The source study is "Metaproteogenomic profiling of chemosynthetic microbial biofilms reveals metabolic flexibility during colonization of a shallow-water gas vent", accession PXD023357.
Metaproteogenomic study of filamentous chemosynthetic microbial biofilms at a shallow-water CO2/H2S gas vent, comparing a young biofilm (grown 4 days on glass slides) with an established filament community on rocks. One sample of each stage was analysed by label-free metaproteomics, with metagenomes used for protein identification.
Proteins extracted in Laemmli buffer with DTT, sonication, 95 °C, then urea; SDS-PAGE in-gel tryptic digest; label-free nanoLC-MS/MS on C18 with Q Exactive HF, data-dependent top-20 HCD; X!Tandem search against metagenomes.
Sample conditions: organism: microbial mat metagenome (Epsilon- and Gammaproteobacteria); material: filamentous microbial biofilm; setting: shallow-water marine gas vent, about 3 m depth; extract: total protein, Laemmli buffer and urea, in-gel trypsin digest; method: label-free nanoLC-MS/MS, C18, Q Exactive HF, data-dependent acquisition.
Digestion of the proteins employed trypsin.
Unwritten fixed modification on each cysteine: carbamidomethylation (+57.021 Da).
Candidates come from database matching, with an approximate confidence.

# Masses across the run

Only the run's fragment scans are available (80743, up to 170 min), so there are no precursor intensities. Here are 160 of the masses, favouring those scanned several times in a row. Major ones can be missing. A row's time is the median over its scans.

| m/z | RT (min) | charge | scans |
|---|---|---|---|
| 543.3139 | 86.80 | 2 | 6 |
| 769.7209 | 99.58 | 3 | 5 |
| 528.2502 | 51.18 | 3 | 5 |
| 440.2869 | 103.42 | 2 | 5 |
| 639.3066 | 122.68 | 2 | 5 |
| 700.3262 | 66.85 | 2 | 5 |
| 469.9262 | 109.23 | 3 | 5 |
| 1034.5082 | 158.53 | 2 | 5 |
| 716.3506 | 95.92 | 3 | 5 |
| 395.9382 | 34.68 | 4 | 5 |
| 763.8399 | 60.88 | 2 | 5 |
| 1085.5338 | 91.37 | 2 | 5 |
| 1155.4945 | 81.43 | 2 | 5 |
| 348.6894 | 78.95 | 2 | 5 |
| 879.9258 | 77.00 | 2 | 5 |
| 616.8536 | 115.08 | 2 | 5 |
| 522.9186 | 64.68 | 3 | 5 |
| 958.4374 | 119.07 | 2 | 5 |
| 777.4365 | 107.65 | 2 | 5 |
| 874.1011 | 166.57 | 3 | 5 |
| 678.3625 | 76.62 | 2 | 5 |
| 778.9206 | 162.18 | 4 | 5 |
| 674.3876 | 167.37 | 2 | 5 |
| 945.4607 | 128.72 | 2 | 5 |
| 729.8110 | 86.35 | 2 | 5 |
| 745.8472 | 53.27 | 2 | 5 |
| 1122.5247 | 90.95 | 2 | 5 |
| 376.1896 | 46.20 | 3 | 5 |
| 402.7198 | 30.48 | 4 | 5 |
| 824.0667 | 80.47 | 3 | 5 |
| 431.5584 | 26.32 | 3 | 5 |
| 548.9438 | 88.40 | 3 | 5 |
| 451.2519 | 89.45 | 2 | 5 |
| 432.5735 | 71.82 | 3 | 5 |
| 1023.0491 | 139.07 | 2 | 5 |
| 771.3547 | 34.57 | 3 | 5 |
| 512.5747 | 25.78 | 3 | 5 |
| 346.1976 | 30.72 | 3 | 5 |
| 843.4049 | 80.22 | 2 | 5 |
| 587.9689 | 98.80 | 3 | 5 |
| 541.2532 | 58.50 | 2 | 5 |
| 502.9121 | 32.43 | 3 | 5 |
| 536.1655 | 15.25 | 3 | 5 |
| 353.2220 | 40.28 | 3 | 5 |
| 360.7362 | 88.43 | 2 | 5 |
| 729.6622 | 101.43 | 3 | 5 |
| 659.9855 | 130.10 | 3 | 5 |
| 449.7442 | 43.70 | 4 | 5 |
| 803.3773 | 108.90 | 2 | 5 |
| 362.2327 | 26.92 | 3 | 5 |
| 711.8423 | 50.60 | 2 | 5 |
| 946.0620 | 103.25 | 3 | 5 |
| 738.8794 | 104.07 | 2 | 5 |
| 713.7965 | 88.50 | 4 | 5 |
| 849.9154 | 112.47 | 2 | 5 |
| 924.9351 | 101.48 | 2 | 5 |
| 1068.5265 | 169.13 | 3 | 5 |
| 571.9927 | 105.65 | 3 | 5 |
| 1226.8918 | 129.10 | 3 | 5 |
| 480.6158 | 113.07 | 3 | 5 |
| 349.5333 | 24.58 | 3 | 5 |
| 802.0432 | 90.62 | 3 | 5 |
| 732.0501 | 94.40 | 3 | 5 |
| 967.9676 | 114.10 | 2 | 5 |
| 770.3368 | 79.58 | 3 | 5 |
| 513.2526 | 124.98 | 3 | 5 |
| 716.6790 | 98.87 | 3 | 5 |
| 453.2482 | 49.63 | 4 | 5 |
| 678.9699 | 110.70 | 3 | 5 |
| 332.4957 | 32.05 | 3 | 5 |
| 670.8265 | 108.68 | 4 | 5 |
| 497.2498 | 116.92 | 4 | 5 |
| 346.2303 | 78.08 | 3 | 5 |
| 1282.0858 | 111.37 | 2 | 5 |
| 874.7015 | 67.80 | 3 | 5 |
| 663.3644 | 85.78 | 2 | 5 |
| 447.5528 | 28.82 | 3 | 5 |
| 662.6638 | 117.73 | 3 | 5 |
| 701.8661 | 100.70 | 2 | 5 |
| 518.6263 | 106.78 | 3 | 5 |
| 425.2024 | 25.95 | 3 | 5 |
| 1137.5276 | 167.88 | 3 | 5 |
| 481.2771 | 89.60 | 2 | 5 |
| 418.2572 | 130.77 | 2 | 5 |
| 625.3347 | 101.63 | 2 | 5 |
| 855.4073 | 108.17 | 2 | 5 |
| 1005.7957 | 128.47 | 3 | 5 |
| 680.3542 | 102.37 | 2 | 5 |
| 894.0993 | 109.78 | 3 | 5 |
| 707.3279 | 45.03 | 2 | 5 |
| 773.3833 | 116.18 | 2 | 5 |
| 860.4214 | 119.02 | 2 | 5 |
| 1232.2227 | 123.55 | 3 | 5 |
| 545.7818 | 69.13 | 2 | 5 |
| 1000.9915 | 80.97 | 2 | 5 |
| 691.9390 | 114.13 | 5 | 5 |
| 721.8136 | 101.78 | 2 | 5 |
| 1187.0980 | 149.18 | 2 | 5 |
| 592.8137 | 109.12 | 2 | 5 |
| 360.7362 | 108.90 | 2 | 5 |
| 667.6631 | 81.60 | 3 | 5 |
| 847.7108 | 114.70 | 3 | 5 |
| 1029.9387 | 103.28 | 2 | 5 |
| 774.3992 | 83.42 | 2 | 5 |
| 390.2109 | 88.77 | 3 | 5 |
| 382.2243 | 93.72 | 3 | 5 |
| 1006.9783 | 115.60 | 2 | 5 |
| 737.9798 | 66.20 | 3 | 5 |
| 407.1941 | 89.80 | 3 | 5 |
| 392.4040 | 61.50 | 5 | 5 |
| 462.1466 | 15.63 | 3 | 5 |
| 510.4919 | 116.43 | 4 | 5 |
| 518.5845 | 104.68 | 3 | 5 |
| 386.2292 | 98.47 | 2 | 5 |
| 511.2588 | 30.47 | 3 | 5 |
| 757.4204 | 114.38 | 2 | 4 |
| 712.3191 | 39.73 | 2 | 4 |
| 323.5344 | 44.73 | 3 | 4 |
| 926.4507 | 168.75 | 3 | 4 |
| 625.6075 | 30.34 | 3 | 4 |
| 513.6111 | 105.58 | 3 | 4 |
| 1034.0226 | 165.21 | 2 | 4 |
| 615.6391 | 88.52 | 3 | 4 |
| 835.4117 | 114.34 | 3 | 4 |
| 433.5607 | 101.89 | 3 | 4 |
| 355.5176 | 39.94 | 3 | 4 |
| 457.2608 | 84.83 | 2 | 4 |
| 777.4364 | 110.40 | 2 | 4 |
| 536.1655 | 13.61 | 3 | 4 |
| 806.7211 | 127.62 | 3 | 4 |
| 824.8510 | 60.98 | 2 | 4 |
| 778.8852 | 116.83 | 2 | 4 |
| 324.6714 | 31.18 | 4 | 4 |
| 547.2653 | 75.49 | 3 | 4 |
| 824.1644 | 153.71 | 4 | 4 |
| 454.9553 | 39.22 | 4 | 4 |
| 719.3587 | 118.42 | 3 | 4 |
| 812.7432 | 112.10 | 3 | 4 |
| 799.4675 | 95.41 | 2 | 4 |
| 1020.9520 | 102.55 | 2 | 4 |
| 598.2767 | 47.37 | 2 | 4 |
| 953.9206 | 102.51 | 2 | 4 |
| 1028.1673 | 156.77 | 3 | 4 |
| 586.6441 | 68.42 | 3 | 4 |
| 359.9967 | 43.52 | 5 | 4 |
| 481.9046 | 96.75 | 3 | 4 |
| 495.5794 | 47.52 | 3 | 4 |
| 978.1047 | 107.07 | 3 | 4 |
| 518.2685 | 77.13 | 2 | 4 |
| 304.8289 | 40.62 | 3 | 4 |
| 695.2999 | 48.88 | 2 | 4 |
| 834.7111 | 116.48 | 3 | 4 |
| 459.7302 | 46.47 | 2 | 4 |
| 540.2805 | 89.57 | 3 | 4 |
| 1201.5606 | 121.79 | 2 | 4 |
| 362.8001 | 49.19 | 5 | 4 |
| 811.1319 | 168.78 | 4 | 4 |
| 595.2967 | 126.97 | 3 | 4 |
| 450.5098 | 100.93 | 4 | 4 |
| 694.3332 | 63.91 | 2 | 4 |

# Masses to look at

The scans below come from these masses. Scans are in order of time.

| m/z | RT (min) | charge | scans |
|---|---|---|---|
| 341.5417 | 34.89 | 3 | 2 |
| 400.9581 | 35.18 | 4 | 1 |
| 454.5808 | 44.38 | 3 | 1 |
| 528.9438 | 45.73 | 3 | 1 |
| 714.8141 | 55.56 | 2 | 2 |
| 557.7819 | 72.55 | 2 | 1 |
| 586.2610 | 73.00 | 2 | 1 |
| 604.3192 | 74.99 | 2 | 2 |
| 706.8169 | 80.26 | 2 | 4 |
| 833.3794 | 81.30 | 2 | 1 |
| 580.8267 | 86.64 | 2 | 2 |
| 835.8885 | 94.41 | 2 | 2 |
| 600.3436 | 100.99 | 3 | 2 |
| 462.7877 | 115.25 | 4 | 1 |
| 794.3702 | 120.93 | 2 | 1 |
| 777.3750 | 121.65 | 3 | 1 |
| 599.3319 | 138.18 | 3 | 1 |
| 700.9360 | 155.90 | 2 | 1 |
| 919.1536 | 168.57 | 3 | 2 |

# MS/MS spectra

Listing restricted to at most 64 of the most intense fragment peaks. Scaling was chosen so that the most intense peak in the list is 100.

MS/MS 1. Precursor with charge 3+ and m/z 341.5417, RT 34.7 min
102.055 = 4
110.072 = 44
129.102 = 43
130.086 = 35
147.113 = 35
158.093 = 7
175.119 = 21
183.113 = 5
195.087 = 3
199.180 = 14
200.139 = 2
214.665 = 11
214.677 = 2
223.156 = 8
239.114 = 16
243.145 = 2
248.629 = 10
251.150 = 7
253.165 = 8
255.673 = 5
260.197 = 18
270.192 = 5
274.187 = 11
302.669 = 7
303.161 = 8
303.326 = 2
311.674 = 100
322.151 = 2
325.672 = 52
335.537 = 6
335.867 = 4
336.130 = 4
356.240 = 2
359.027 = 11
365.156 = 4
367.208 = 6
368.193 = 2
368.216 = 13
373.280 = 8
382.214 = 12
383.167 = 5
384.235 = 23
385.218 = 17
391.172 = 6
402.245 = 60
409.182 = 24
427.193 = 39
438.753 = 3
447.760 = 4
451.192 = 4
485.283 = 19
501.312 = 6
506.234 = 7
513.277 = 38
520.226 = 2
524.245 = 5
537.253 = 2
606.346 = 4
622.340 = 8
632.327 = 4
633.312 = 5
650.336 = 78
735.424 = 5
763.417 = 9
Best hit: IRNEHILK (confidence 99%)
Peak annotations:
650.336  b5
325.672  b5++
110.072  Imm-H
129.102  y1-H2O
513.277  b4
147.113  y1
130.086  y1-NH3
384.235  b3
485.283  a4
260.197  y2
382.214  b6++
248.629  b4-NH3++
763.417  b6
373.280  y3
253.165  b2-NH3
622.340  a5
223.156  int(HI-CO)
251.150  int(HI)
335.537  prec-H2O+++
367.208  b3-NH3
633.312  b5-NH3
735.424  a6
270.192  b2
255.673  y4++
102.055  Imm-E
335.867  prec-NH3+++
632.327  b5-H2O
438.753  b7++
537.253  int(RNEH)
356.240  a3

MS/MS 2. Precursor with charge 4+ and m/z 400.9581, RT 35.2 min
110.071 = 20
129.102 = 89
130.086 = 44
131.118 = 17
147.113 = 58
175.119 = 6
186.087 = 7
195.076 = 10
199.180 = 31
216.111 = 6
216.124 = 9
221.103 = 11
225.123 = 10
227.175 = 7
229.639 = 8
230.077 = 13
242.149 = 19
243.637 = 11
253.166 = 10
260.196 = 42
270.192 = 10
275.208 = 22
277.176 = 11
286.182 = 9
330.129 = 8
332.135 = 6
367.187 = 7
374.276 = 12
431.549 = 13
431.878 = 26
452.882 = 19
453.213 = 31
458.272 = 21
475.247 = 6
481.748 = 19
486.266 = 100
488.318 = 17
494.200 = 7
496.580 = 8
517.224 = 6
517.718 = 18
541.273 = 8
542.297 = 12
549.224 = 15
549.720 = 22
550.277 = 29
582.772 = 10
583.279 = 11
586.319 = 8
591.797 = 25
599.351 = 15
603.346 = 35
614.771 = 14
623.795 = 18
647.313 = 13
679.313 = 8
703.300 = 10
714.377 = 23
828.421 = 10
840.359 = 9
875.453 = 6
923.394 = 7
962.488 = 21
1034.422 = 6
Best hit: ILQM[Oxidation]HSNSREEIK (confidence 99%)
Peak annotations:
129.102  y1-H2O
147.113  y1
130.086  y1-NH3
260.196  y2
199.180  a2
550.277  y9++
591.797  y10-CH4SO++
962.488  y8
110.071  Imm-H
481.748  y8++
623.795  y10++
541.273  y9-H2O++
496.580  y12+++
679.313  y11-NH3++
367.187  y9+++
227.175  b2
875.453  y7
Probable second peptide in the scan: LRSEIDNVKK, charge 3, m/z 401.23; its peaks: b2 270.192, y2 275.208, y3 374.276, b4 486.266, y4 488.318, b5 599.351, y5 603.346, b6 714.377, b7 828.421

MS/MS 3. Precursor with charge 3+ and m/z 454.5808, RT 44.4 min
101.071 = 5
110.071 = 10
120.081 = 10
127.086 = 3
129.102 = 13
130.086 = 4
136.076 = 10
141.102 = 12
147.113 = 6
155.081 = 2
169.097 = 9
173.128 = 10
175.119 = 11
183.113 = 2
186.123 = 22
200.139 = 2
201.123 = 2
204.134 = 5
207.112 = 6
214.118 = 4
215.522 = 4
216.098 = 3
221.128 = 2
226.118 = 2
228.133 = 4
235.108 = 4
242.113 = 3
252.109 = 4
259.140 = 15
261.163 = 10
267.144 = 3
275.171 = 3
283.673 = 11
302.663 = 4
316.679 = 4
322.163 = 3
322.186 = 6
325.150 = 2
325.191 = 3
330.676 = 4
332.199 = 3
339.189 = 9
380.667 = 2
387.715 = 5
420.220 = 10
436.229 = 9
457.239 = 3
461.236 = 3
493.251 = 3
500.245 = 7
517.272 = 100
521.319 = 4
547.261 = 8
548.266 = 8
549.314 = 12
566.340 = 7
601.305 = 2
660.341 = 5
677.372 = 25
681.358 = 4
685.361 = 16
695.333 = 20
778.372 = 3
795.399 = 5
Best hit: ALHNLQPAPGSTR (confidence 99%)
Peak annotations:
517.272  y5
677.372  b6
685.361  y7
259.140  y5++
549.314  b5
141.102  int(PA-CO)
175.119  y1
110.071  Imm-H
420.220  y4
436.229  b4
169.097  int(PA)
339.189  b6++
500.245  y5-NH3
322.186  b3
660.341  b6-NH3
101.071  Imm-Q
387.715  b7++
252.109  int(HN)
228.133  int(NL)
330.676  b6-NH3++
521.319  a5
127.086  int(PG-CO)
493.251  int(HNLQ)
242.113  int(PGS)
155.081  int(PG)
226.118  int(QP)
200.139  int(NL-CO)

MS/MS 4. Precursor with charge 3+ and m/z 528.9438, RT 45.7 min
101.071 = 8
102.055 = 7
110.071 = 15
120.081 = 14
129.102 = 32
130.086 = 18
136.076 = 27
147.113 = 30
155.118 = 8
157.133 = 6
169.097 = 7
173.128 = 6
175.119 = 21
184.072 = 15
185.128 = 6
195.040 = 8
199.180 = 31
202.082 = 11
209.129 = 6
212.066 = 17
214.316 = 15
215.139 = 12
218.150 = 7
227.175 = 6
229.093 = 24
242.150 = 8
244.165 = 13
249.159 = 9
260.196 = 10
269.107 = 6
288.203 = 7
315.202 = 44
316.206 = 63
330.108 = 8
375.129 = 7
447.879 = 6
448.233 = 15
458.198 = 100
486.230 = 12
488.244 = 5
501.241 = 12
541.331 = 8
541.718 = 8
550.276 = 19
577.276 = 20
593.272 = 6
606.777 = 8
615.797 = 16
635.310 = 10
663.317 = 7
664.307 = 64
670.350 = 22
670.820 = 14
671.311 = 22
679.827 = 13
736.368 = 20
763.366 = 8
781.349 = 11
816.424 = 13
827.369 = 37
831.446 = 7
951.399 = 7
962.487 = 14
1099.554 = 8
Relative to scan 2, this peptide measures about 15.99 Da lighter. The peaks in common include scan 2's b2, y1, y2, y8 and y9++. Moved by the same mass, divided by the ion's charge: scan 2's y10++ to 615.797.
Best hit: ILQMHSNSREEIK (confidence 99%)
Peak annotations:
129.102  y1-H2O
199.180  a2
147.113  y1
671.311  y11-NH3++
736.368  y12++
550.276  y9++
130.086  y1-NH3
615.797  y10++
110.071  Imm-H
670.820  y11-H2O++
962.487  y8
679.827  y11++
260.196  y2
1099.554  y9
101.071  Imm-Q
102.055  Imm-E
663.317  b11++
227.175  b2

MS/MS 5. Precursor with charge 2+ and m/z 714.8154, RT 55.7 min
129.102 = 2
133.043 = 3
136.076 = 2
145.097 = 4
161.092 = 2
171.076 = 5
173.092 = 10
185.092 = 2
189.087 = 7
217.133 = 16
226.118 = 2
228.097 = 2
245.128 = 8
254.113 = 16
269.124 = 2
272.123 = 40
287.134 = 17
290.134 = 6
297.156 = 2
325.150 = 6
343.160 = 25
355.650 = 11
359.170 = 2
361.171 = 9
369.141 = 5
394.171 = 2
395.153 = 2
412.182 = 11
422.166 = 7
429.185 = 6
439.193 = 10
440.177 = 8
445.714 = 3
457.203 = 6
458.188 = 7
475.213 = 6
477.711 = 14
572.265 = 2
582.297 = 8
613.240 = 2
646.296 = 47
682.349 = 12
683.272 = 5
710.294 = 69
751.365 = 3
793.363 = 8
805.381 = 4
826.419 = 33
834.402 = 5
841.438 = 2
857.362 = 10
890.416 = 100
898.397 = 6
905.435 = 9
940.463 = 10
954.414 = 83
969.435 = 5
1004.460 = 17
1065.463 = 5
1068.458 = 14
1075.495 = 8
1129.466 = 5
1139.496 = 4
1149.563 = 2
Best hit: STTANPFPSM[Oxidation]M[Oxidation]GR (confidence 99%)
Peak annotations:
890.416  y8-CH4SO
954.414  y8
710.294  y6
646.296  y6-CH4SO
272.123  b3-H2O
343.160  b4-H2O
1004.460  y9-CH4SO
287.134  int(TAN)
217.133  int(PF-CO)
477.711  y8++
1068.458  y9
355.650  y6++
173.092  int(TA)
857.362  y7
361.171  b4
1075.495  y10-CH4SO
793.363  y7-CH4SO
245.128  int(PF)
458.188  b5-NH3
189.087  b2
429.185  y7++
475.213  b5
290.134  b3
457.203  b5-H2O
171.076  b2-H2O
145.097  int(TA-CO)
1139.496  y10
445.714  y8-CH4SO++
161.092  a2
613.240  y5
185.092  int(PS)
572.265  b6
269.124  int(TAN-H2O)
359.170  int(NPF)

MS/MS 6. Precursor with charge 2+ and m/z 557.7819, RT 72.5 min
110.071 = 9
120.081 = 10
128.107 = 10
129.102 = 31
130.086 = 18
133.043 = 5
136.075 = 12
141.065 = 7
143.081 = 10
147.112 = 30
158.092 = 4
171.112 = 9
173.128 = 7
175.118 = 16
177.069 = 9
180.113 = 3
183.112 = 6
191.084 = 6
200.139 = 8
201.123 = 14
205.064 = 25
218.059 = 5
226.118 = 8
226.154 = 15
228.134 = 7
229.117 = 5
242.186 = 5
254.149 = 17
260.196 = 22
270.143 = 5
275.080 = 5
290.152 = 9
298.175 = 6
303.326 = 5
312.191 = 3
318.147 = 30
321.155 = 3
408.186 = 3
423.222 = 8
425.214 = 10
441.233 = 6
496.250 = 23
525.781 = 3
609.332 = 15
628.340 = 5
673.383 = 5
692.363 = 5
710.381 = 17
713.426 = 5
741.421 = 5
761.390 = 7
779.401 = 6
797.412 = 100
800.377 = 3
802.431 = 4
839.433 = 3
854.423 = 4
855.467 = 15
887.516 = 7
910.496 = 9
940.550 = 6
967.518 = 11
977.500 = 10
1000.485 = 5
Best hit: M[Oxidation]GISTLASYR (confidence 75%) / M[Oxidation]GISTIASYR (confidence 25%)
Peak annotations (first sequence):
797.412  y7
318.147  b3
205.064  b2
496.250  y4
254.149  b3-CH4SO
710.381  y6
175.118  y1
609.332  y5
201.123  int(IS)
136.075  Imm-Y
967.518  y9
425.214  y3
177.069  a2
171.112  int(GI)
290.152  a3
910.496  y8
173.128  int(IS-CO)
141.065  b2-CH4SO
779.401  y7-H2O
183.112  int(IS-H2O)
158.092  y1-NH3
321.155  y2-NH3
525.781  prec-CH4SO++
408.186  y3-NH3

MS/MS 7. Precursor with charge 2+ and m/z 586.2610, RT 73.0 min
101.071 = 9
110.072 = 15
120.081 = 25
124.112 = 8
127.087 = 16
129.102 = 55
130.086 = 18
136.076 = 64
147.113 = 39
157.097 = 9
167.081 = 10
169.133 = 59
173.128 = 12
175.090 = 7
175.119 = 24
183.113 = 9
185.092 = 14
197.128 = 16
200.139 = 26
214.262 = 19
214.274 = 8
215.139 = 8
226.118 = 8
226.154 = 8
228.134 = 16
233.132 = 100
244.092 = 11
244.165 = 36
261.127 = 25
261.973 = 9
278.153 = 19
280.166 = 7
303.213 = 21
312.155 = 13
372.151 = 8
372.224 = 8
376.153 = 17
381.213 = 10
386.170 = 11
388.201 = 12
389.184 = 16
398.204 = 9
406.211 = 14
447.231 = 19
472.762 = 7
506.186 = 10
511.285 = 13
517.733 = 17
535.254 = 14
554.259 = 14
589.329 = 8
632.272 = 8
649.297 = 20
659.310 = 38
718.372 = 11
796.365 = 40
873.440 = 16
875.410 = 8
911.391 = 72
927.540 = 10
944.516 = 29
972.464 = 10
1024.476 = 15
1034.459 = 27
Best hit: M[Oxidation]LDFNEQMK (confidence 99%)
Peak annotations:
233.132  a2
911.391  y7
129.102  y1-H2O
796.365  y6
147.113  y1
261.127  b2
120.081  Imm-F
649.297  y5
278.153  y2
130.086  y1-NH3
376.153  b3
389.184  y3-NH3
197.128  b2-CH4SO
1024.476  y8
406.211  y3
535.254  y4
554.259  prec-CH4SO++
312.155  b3-CH4SO
388.201  y3-H2O
506.186  int(DFNE)
101.071  Imm-Q
372.151  int(NEQ)
632.272  y5-NH3

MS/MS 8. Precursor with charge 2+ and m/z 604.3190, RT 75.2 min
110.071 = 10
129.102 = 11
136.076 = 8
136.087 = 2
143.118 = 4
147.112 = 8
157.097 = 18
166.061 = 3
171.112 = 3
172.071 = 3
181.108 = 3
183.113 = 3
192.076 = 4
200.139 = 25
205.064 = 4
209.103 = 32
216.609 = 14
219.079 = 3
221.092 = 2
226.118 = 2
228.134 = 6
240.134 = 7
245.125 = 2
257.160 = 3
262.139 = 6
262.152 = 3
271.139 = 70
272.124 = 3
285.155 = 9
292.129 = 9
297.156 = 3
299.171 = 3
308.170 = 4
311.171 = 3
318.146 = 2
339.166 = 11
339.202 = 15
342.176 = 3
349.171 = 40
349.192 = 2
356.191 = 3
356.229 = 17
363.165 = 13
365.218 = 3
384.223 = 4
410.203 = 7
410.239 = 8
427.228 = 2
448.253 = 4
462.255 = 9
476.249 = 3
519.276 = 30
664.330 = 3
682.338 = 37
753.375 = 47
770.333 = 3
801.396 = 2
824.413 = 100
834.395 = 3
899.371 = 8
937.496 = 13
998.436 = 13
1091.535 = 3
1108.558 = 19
Best hit: VGNIAAYGISDK (confidence 99%)
Peak annotations:
824.413  y8
271.139  b3
753.375  y7
349.171  y3
682.338  y6
519.276  y5
200.139  int(NI-CO)
1108.558  y11
157.097  b2
356.229  a4
363.165  int(AAYG)
937.496  y9
129.102  a2
285.155  int(GNI)
462.255  y4
292.129  int(AYG)
147.112  y1
136.076  Imm-Y
262.139  y2
228.134  int(NI)
143.118  int(GI-CO)
384.223  b4
172.071  int(GN)
171.112  int(GI)
356.191  int(GNIA)
1091.535  y11-NH3
664.330  y6-H2O
299.171  int(NIA)
221.092  int(YG)

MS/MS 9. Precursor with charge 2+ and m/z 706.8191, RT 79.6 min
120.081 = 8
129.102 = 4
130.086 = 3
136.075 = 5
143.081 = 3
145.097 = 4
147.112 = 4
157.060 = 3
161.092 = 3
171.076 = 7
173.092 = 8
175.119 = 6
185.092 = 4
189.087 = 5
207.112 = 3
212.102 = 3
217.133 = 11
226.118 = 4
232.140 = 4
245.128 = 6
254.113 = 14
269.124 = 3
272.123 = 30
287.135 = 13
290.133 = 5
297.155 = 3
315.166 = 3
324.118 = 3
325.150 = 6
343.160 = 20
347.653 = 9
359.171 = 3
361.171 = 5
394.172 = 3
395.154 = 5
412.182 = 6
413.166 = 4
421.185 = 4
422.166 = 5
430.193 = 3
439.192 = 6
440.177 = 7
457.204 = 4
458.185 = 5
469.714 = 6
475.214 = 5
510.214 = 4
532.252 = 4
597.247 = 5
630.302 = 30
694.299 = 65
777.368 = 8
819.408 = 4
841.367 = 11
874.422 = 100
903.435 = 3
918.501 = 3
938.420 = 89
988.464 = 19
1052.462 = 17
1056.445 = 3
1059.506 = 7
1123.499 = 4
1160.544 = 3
Relative to scan 5, the neutral mass is about 15.99 Da lighter. Recurring here: that scan's b2, b3, b4 and b5. Shifted by that mass, divided by the ion's charge: scan 5's y5 to 597.247, y6 to 694.299, y6++ to 347.653, y7 to 841.367, y7++ to 421.185.
Best hit: STTANPFPSMM[Oxidation]GR (confidence 55%) / STTANPFPSM[Oxidation]MGR (confidence 40%)
Peak annotations (first sequence):
874.422  y8-CH4SO
938.420  y8
694.299  y6
630.302  y6-CH4SO
272.123  b3-H2O
343.160  b4-H2O
988.464  y9-CH4SO
1052.462  y9
287.135  int(TAN)
217.133  int(PF-CO)
841.367  y7
347.653  y6++
173.092  int(TA)
120.081  Imm-F
777.368  y7-CH4SO
171.076  b2-H2O
1059.506  y10-CH4SO
245.128  int(PF)
412.182  y7-H2O++
175.119  y1
469.714  y8++
189.087  b2
597.247  y5
458.185  b5-NH3
290.133  b3
361.171  b4
475.214  b5
1123.499  y10
457.204  b5-H2O
145.097  int(TA-CO)
232.140  y2
421.185  y7++
185.092  int(PS)
510.214  y4
161.092  a2
212.102  int(NP)
269.124  int(TAN-H2O)
359.171  int(NPF)
1160.544  y11-CH4SO

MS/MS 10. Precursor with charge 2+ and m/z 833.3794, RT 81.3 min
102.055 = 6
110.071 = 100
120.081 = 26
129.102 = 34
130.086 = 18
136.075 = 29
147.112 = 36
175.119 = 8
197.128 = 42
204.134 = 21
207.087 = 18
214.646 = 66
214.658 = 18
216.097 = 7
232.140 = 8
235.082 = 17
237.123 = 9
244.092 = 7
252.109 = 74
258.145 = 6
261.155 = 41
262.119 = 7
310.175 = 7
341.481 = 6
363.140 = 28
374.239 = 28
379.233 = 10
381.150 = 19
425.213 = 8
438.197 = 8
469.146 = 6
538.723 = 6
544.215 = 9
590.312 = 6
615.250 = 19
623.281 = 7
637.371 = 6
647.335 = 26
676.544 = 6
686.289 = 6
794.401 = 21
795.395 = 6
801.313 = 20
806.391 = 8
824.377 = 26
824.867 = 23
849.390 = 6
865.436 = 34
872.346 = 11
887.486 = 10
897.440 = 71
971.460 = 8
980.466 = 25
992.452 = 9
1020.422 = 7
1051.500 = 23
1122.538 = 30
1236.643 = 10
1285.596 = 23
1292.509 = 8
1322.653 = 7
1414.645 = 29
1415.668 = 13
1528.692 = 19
Best hit: HNEYAADEFGSALGGK (confidence 99%)
Peak annotations:
110.071  Imm-H
252.109  b2
261.155  y3
147.112  y1
865.436  y9
129.102  y1-H2O
1122.538  y12
1414.645  y14
136.075  Imm-Y
374.239  y4
363.140  b3-H2O
120.081  Imm-F
824.377  prec-H2O++
980.466  y10
1285.596  y13
1051.500  y11
824.867  prec-NH3++
204.134  y2
801.313  b7
1528.692  y15
615.250  b5
381.150  b3
130.086  y1-NH3
235.082  b2-NH3
544.215  b4
1292.509  b12
216.097  int(GSA)
244.092  int(NE)
686.289  b6
102.055  Imm-E

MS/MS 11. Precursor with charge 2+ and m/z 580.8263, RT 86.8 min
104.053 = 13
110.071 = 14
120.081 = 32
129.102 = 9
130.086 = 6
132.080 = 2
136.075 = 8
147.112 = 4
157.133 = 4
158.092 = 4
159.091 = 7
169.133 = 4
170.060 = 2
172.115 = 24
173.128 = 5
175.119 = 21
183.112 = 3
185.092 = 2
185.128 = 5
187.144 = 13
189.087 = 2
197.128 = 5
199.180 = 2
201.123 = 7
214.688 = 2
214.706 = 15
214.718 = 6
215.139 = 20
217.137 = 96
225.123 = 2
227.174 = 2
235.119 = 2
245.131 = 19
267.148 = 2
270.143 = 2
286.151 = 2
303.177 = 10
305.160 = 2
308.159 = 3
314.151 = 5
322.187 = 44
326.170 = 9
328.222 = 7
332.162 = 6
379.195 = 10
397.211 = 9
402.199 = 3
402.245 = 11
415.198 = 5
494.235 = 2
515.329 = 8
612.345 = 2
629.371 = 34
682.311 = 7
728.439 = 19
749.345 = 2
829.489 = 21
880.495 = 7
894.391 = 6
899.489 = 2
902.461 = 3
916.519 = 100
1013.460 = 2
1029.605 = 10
Best hit: MLSTVNIVQR (confidence 99%)
Peak annotations:
916.519  y8
217.137  a2
629.371  y5
175.119  y1
829.489  y7
245.131  b2
728.439  y6
104.053  Imm-M
402.245  y3
1029.605  y9
303.177  y2
515.329  y4
201.123  int(LS)
332.162  b3
314.151  b3-H2O
173.128  int(LS-CO)
415.198  b4-H2O
158.092  y1-NH3
183.112  int(LS-H2O)
402.199  int(STVN)
286.151  y2-NH3
612.345  y5-NH3
899.489  y8-NH3
189.087  int(ST)

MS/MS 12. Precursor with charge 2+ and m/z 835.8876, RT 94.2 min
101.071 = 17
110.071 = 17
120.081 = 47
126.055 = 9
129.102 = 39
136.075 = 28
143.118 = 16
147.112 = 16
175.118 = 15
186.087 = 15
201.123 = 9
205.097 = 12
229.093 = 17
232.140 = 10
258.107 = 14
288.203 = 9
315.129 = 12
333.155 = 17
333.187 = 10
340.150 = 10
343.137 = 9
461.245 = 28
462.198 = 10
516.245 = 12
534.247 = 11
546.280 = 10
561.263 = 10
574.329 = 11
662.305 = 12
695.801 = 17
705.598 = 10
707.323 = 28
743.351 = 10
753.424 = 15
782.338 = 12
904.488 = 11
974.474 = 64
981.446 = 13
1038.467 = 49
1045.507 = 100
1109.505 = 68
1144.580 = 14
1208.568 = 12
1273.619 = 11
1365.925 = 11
Best hit: FGQEIGGMM[Oxidation]ELGATGR at M+1 (confidence 70%) / FGQEIGGM[Oxidation]MELGATGR at M+1 (confidence 30%)
Peak annotations (first sequence):
974.474  y10-CH4SO
1038.467  y10
120.081  Imm-F
461.245  y5
333.155  b3
101.071  Imm-Q
175.118  y1
1144.580  y12-CH4SO
981.446  y9
315.129  int(GQE)
1208.568  y12
205.097  b2
574.329  y6
1273.619  y13-CH4SO
232.140  y2
333.187  y3
462.198  b4

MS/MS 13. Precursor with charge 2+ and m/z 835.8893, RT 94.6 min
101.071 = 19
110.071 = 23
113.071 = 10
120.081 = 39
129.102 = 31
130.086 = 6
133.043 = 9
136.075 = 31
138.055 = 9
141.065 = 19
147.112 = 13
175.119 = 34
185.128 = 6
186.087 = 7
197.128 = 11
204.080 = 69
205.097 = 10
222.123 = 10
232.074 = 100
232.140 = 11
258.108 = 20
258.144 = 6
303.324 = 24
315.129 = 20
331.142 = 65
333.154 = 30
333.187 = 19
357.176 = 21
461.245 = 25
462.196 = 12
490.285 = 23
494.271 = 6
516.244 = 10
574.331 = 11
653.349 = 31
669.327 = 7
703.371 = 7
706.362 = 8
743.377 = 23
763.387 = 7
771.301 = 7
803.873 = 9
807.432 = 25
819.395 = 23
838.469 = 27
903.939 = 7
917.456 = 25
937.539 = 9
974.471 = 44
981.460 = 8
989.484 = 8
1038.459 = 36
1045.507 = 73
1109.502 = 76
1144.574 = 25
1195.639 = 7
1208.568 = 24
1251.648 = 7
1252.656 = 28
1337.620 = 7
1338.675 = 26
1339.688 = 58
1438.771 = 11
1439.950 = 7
Best hit: FGQEIGGMM[Oxidation]ELGATGR at M+1 (confidence 65%) / FGQEIGGM[Oxidation]MELGATGR at M+1 (confidence 30%)
Peak annotations (first sequence):
974.471  y10-CH4SO
120.081  Imm-F
1038.459  y10
175.119  y1
333.154  b3
461.245  y5
1144.574  y12-CH4SO
1208.568  y12
333.187  y3
101.071  Imm-Q
462.196  b4
232.140  y2
574.331  y6
205.097  b2
981.460  y9
1337.620  y13
703.371  y7

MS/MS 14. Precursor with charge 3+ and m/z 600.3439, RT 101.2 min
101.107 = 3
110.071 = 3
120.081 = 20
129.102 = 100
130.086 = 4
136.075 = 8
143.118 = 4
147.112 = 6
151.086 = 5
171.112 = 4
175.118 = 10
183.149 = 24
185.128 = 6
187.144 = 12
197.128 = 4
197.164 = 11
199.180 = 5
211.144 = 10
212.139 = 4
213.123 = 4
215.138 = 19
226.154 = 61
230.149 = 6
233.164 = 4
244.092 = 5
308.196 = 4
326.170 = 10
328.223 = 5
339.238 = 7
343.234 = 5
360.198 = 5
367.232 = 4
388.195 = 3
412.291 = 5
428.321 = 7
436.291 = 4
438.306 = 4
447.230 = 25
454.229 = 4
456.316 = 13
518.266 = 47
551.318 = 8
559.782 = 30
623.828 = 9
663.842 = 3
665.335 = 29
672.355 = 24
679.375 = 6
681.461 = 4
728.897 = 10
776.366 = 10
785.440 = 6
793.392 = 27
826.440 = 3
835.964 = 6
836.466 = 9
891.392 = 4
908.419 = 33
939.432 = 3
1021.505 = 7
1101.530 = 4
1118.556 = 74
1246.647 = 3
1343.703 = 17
Best hit: KTLLPKPIDQFASANR (confidence 99%)
Peak annotations:
1118.556  y10
226.154  int(PK)
518.266  y5
908.419  y8
559.782  y10++
665.335  y6
793.392  y7
447.230  y4
672.355  y12++
183.149  int(LP-CO)
120.081  Imm-F
215.138  int(TL)
1343.703  y12
456.316  b4
187.144  int(TL-CO)
175.118  y1
728.897  y13++
776.366  y7-NH3
326.170  int(PID)
211.144  int(LP)
836.466  y15++ iso1
623.828  y11++
551.318  int(PKPID)
1021.505  y9
339.238  int(LPK)
428.321  a4
230.149  b2
785.440  y14++
835.964  y15++
679.375  int(PKPIDQ)
360.198  y3
343.234  b3
244.092  int(DQ)
328.223  int(TLL)
438.306  b4-H2O
681.461  b6
212.139  b2-H2O
213.123  b2-NH3
436.291  int(LPKP)
454.229  int(PIDQ)
197.128  int(TL-H2O)
1101.530  y10-NH3
891.392  y8-NH3
388.195  y7-H2O++
663.842  y12-NH3++
101.107  a1
1246.647  y11

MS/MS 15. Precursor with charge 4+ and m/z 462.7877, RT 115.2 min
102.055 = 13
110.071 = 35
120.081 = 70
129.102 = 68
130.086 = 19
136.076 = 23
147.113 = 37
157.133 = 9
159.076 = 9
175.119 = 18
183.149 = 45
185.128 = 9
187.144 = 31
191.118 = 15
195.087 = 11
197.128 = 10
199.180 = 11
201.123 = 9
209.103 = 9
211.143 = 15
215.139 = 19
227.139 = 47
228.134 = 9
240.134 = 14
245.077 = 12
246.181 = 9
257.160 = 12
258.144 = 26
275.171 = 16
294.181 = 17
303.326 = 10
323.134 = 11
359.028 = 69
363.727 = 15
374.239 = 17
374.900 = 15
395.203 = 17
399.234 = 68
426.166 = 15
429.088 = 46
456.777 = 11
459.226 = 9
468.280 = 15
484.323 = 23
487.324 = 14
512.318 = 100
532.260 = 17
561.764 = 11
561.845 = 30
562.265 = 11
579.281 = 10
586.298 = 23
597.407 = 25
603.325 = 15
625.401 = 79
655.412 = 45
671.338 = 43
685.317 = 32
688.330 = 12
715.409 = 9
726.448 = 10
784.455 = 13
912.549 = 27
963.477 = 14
Best hit: RIEILTPIKEPVLAQK (confidence 99%)
Peak annotations:
512.318  b4
625.401  b5
129.102  y1-H2O
399.234  b3
655.412  y6
147.113  y1
561.845  y10++
912.549  y8
258.144  y2-NH3
597.407  a5
484.323  a4
130.086  y1-NH3
275.171  y2
468.280  int(PIKE)
374.900  y10+++
191.118  b3-H2O++
363.727  b6++
784.455  y7
102.055  Imm-E
257.160  y2-H2O
456.777  y8++
726.448  b6

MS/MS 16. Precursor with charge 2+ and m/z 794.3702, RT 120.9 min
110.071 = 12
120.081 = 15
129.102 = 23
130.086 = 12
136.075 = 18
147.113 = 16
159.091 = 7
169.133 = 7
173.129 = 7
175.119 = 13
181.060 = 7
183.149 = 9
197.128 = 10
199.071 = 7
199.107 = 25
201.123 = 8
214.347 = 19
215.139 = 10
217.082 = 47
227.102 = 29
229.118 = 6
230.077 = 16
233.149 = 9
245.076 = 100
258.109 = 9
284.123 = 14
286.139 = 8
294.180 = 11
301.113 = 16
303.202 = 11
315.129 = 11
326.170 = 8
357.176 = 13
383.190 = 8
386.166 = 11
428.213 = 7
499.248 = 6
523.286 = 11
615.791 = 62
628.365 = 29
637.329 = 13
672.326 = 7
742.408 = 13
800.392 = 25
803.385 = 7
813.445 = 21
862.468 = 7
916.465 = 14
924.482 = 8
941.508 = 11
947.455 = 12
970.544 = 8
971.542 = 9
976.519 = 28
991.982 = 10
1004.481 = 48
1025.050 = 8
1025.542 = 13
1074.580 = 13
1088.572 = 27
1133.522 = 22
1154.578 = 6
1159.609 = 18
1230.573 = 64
Best hit: DELPEGFYNTQFK (confidence 99%)
Peak annotations:
245.076  b2
1230.573  y10
615.791  y10++
1004.481  y8
217.082  a2
227.102  int(PE)
199.107  int(PE-CO)
800.392  y6
129.102  y1-H2O
1133.522  y9
136.075  Imm-Y
147.113  y1
120.081  Imm-F
284.123  int(PEG)
637.329  y5
947.455  y7
130.086  y1-NH3
294.180  y2
523.286  y4

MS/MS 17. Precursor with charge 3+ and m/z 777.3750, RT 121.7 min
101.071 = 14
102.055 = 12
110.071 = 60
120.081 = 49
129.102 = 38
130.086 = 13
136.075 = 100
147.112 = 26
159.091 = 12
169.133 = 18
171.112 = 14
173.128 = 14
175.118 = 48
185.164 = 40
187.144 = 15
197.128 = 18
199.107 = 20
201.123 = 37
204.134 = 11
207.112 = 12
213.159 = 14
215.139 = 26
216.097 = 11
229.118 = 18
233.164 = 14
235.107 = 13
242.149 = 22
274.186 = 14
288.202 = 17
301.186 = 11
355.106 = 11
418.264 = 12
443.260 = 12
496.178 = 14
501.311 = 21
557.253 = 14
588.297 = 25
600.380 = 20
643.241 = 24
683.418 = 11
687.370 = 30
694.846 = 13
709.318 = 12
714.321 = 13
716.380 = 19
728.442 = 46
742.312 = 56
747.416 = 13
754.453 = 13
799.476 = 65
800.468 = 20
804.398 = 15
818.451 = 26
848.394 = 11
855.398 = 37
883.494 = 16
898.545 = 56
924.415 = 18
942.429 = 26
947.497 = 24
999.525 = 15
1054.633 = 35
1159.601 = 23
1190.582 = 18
Best hit: HENDFVLSPTNEEAM[Oxidation]VNLVR (confidence 99%)
Peak annotations:
110.071  Imm-H
742.312  b6
120.081  Imm-F
175.118  y1
855.398  b7
818.451  y7
942.429  b8
947.497  y8
643.241  b5
501.311  y4
600.380  y5
924.415  b8-H2O
1190.582  y10
883.494  y8-CH4SO
496.178  b4
274.186  y2
754.453  y7-CH4SO
694.846  y12++
714.321  a6
747.416  y6
102.055  Imm-E
683.418  y6-CH4SO

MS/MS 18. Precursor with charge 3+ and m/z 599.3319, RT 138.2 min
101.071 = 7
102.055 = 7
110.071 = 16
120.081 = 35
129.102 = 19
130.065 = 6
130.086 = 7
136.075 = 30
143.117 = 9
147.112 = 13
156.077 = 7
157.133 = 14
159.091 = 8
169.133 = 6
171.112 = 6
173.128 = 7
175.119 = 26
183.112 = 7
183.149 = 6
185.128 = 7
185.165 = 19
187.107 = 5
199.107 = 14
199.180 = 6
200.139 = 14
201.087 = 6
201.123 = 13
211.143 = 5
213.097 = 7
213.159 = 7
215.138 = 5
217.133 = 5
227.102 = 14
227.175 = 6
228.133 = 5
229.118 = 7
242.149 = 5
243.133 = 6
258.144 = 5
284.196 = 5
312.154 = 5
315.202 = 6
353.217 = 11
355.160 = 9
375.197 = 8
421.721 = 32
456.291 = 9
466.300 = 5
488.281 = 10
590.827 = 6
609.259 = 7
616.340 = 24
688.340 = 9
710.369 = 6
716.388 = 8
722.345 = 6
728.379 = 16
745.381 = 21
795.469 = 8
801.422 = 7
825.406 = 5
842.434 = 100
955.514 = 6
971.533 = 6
Best hit: LVEESLGLLPEQLAER (confidence 99%)
Peak annotations:
842.434  y7
421.721  y7++
175.119  y1
616.340  y5
745.381  y6
185.165  a2
728.379  b7
488.281  y4
355.160  int(PEQ)
375.197  y3
102.055  Imm-E
101.071  Imm-Q
213.159  b2
710.369  b7-H2O
955.514  y8
258.144  int(SLG)
284.196  int(LGL)
825.406  y7-NH3

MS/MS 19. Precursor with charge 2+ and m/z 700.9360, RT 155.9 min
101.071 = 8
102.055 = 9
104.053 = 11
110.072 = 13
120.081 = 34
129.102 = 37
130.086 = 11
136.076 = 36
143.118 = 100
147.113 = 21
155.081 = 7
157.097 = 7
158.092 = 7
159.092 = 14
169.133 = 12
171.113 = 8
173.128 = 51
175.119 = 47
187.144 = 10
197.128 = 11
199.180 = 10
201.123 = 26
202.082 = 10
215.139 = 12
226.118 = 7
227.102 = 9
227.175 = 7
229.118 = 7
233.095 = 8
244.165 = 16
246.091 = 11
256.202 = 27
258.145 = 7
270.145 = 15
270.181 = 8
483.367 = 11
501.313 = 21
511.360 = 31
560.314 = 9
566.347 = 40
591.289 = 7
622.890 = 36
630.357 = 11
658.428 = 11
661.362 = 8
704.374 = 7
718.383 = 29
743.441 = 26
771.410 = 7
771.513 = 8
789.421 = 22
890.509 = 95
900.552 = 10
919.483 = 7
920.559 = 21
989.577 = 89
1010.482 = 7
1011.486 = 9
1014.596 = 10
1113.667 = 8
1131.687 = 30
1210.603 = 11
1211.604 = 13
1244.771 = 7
Best hit: GVLKIFLENVIR (confidence 99%)
Peak annotations:
890.509  y7
175.119  y1
566.347  y9++
129.102  a2
622.890  y10++
120.081  Imm-F
511.360  b5
1131.687  y9
743.441  y6
501.313  y4
630.357  y5
658.428  b6
483.367  a5
1014.596  b9
900.552  b8
102.055  Imm-E
270.181  b3
771.513  b7
1113.667  b10
1244.771  y10
157.097  b2
158.092  y1-NH3

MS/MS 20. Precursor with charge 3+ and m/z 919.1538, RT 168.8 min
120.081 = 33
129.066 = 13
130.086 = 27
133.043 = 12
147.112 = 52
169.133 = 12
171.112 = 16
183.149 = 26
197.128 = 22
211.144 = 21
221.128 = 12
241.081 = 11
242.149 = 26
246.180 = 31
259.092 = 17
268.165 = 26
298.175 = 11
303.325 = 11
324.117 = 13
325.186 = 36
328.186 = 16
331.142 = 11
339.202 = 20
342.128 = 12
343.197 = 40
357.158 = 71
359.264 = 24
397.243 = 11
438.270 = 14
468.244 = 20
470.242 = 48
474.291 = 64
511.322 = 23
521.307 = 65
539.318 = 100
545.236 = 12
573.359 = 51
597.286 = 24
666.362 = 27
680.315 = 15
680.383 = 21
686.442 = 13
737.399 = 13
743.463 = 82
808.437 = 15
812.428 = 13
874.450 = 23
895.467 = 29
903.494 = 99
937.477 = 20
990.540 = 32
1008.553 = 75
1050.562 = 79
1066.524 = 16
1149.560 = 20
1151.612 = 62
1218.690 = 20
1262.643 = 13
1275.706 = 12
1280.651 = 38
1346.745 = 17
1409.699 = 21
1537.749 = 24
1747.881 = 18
Best hit: LGATPVPLQMT[Formyl]IGAEDEFKGVVDLVK (confidence 30%) / LGATPVPLQMTIGAEDEFK[Formyl]GVVDLVK (confidence 10%)
Peak annotations (first sequence):
539.318  b6
1008.553  b10
521.307  b6-H2O
474.291  y4
147.112  y1
573.359  y5
470.242  int(PLQM)
343.197  b4
325.186  b4-H2O
120.081  Imm-F
990.540  b10-H2O
246.180  y2
130.086  y1-NH3
666.362  int(PVPLQM)
242.149  b3
359.264  y3
874.450  y16++
511.322  a6
339.202  int(PLQ)
328.186  int(VDL)
171.112  b2
438.270  int(VPLQ)
298.175  int(TPV)

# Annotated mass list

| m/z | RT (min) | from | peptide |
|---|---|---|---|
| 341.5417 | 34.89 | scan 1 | IRNEHILK |
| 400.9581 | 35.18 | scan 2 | ILQM[Oxidation]HSNSREEIK |
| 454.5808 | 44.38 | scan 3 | ALHNLQPAPGSTR |
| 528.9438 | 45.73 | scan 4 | ILQMHSNSREEIK |
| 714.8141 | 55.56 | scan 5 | STTANPFPSM[Oxidation]M[Oxidation]GR |
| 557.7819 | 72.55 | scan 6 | M[Oxidation]GISTLASYR (I or L uncertain) |
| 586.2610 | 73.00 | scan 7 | M[Oxidation]LDFNEQMK |
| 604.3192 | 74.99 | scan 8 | VGNIAAYGISDK |
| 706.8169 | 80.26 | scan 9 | STTANPFPSMM[Oxidation]GR (site uncertain) |
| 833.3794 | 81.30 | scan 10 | HNEYAADEFGSALGGK |
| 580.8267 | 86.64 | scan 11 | MLSTVNIVQR |
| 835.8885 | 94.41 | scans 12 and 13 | FGQEIGGMM[Oxidation]ELGATGR at M+1 (site uncertain) |
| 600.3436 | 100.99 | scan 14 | KTLLPKPIDQFASANR |
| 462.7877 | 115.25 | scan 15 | RIEILTPIKEPVLAQK |
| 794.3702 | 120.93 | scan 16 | DELPEGFYNTQFK |
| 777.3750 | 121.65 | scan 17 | HENDFVLSPTNEEAM[Oxidation]VNLVR |
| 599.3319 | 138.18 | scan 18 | LVEESLGLLPEQLAER |
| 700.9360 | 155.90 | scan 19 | GVLKIFLENVIR |
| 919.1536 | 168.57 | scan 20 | LGATPVPLQMT[Formyl]IGAEDEFKGVVDLVK (only a guess) |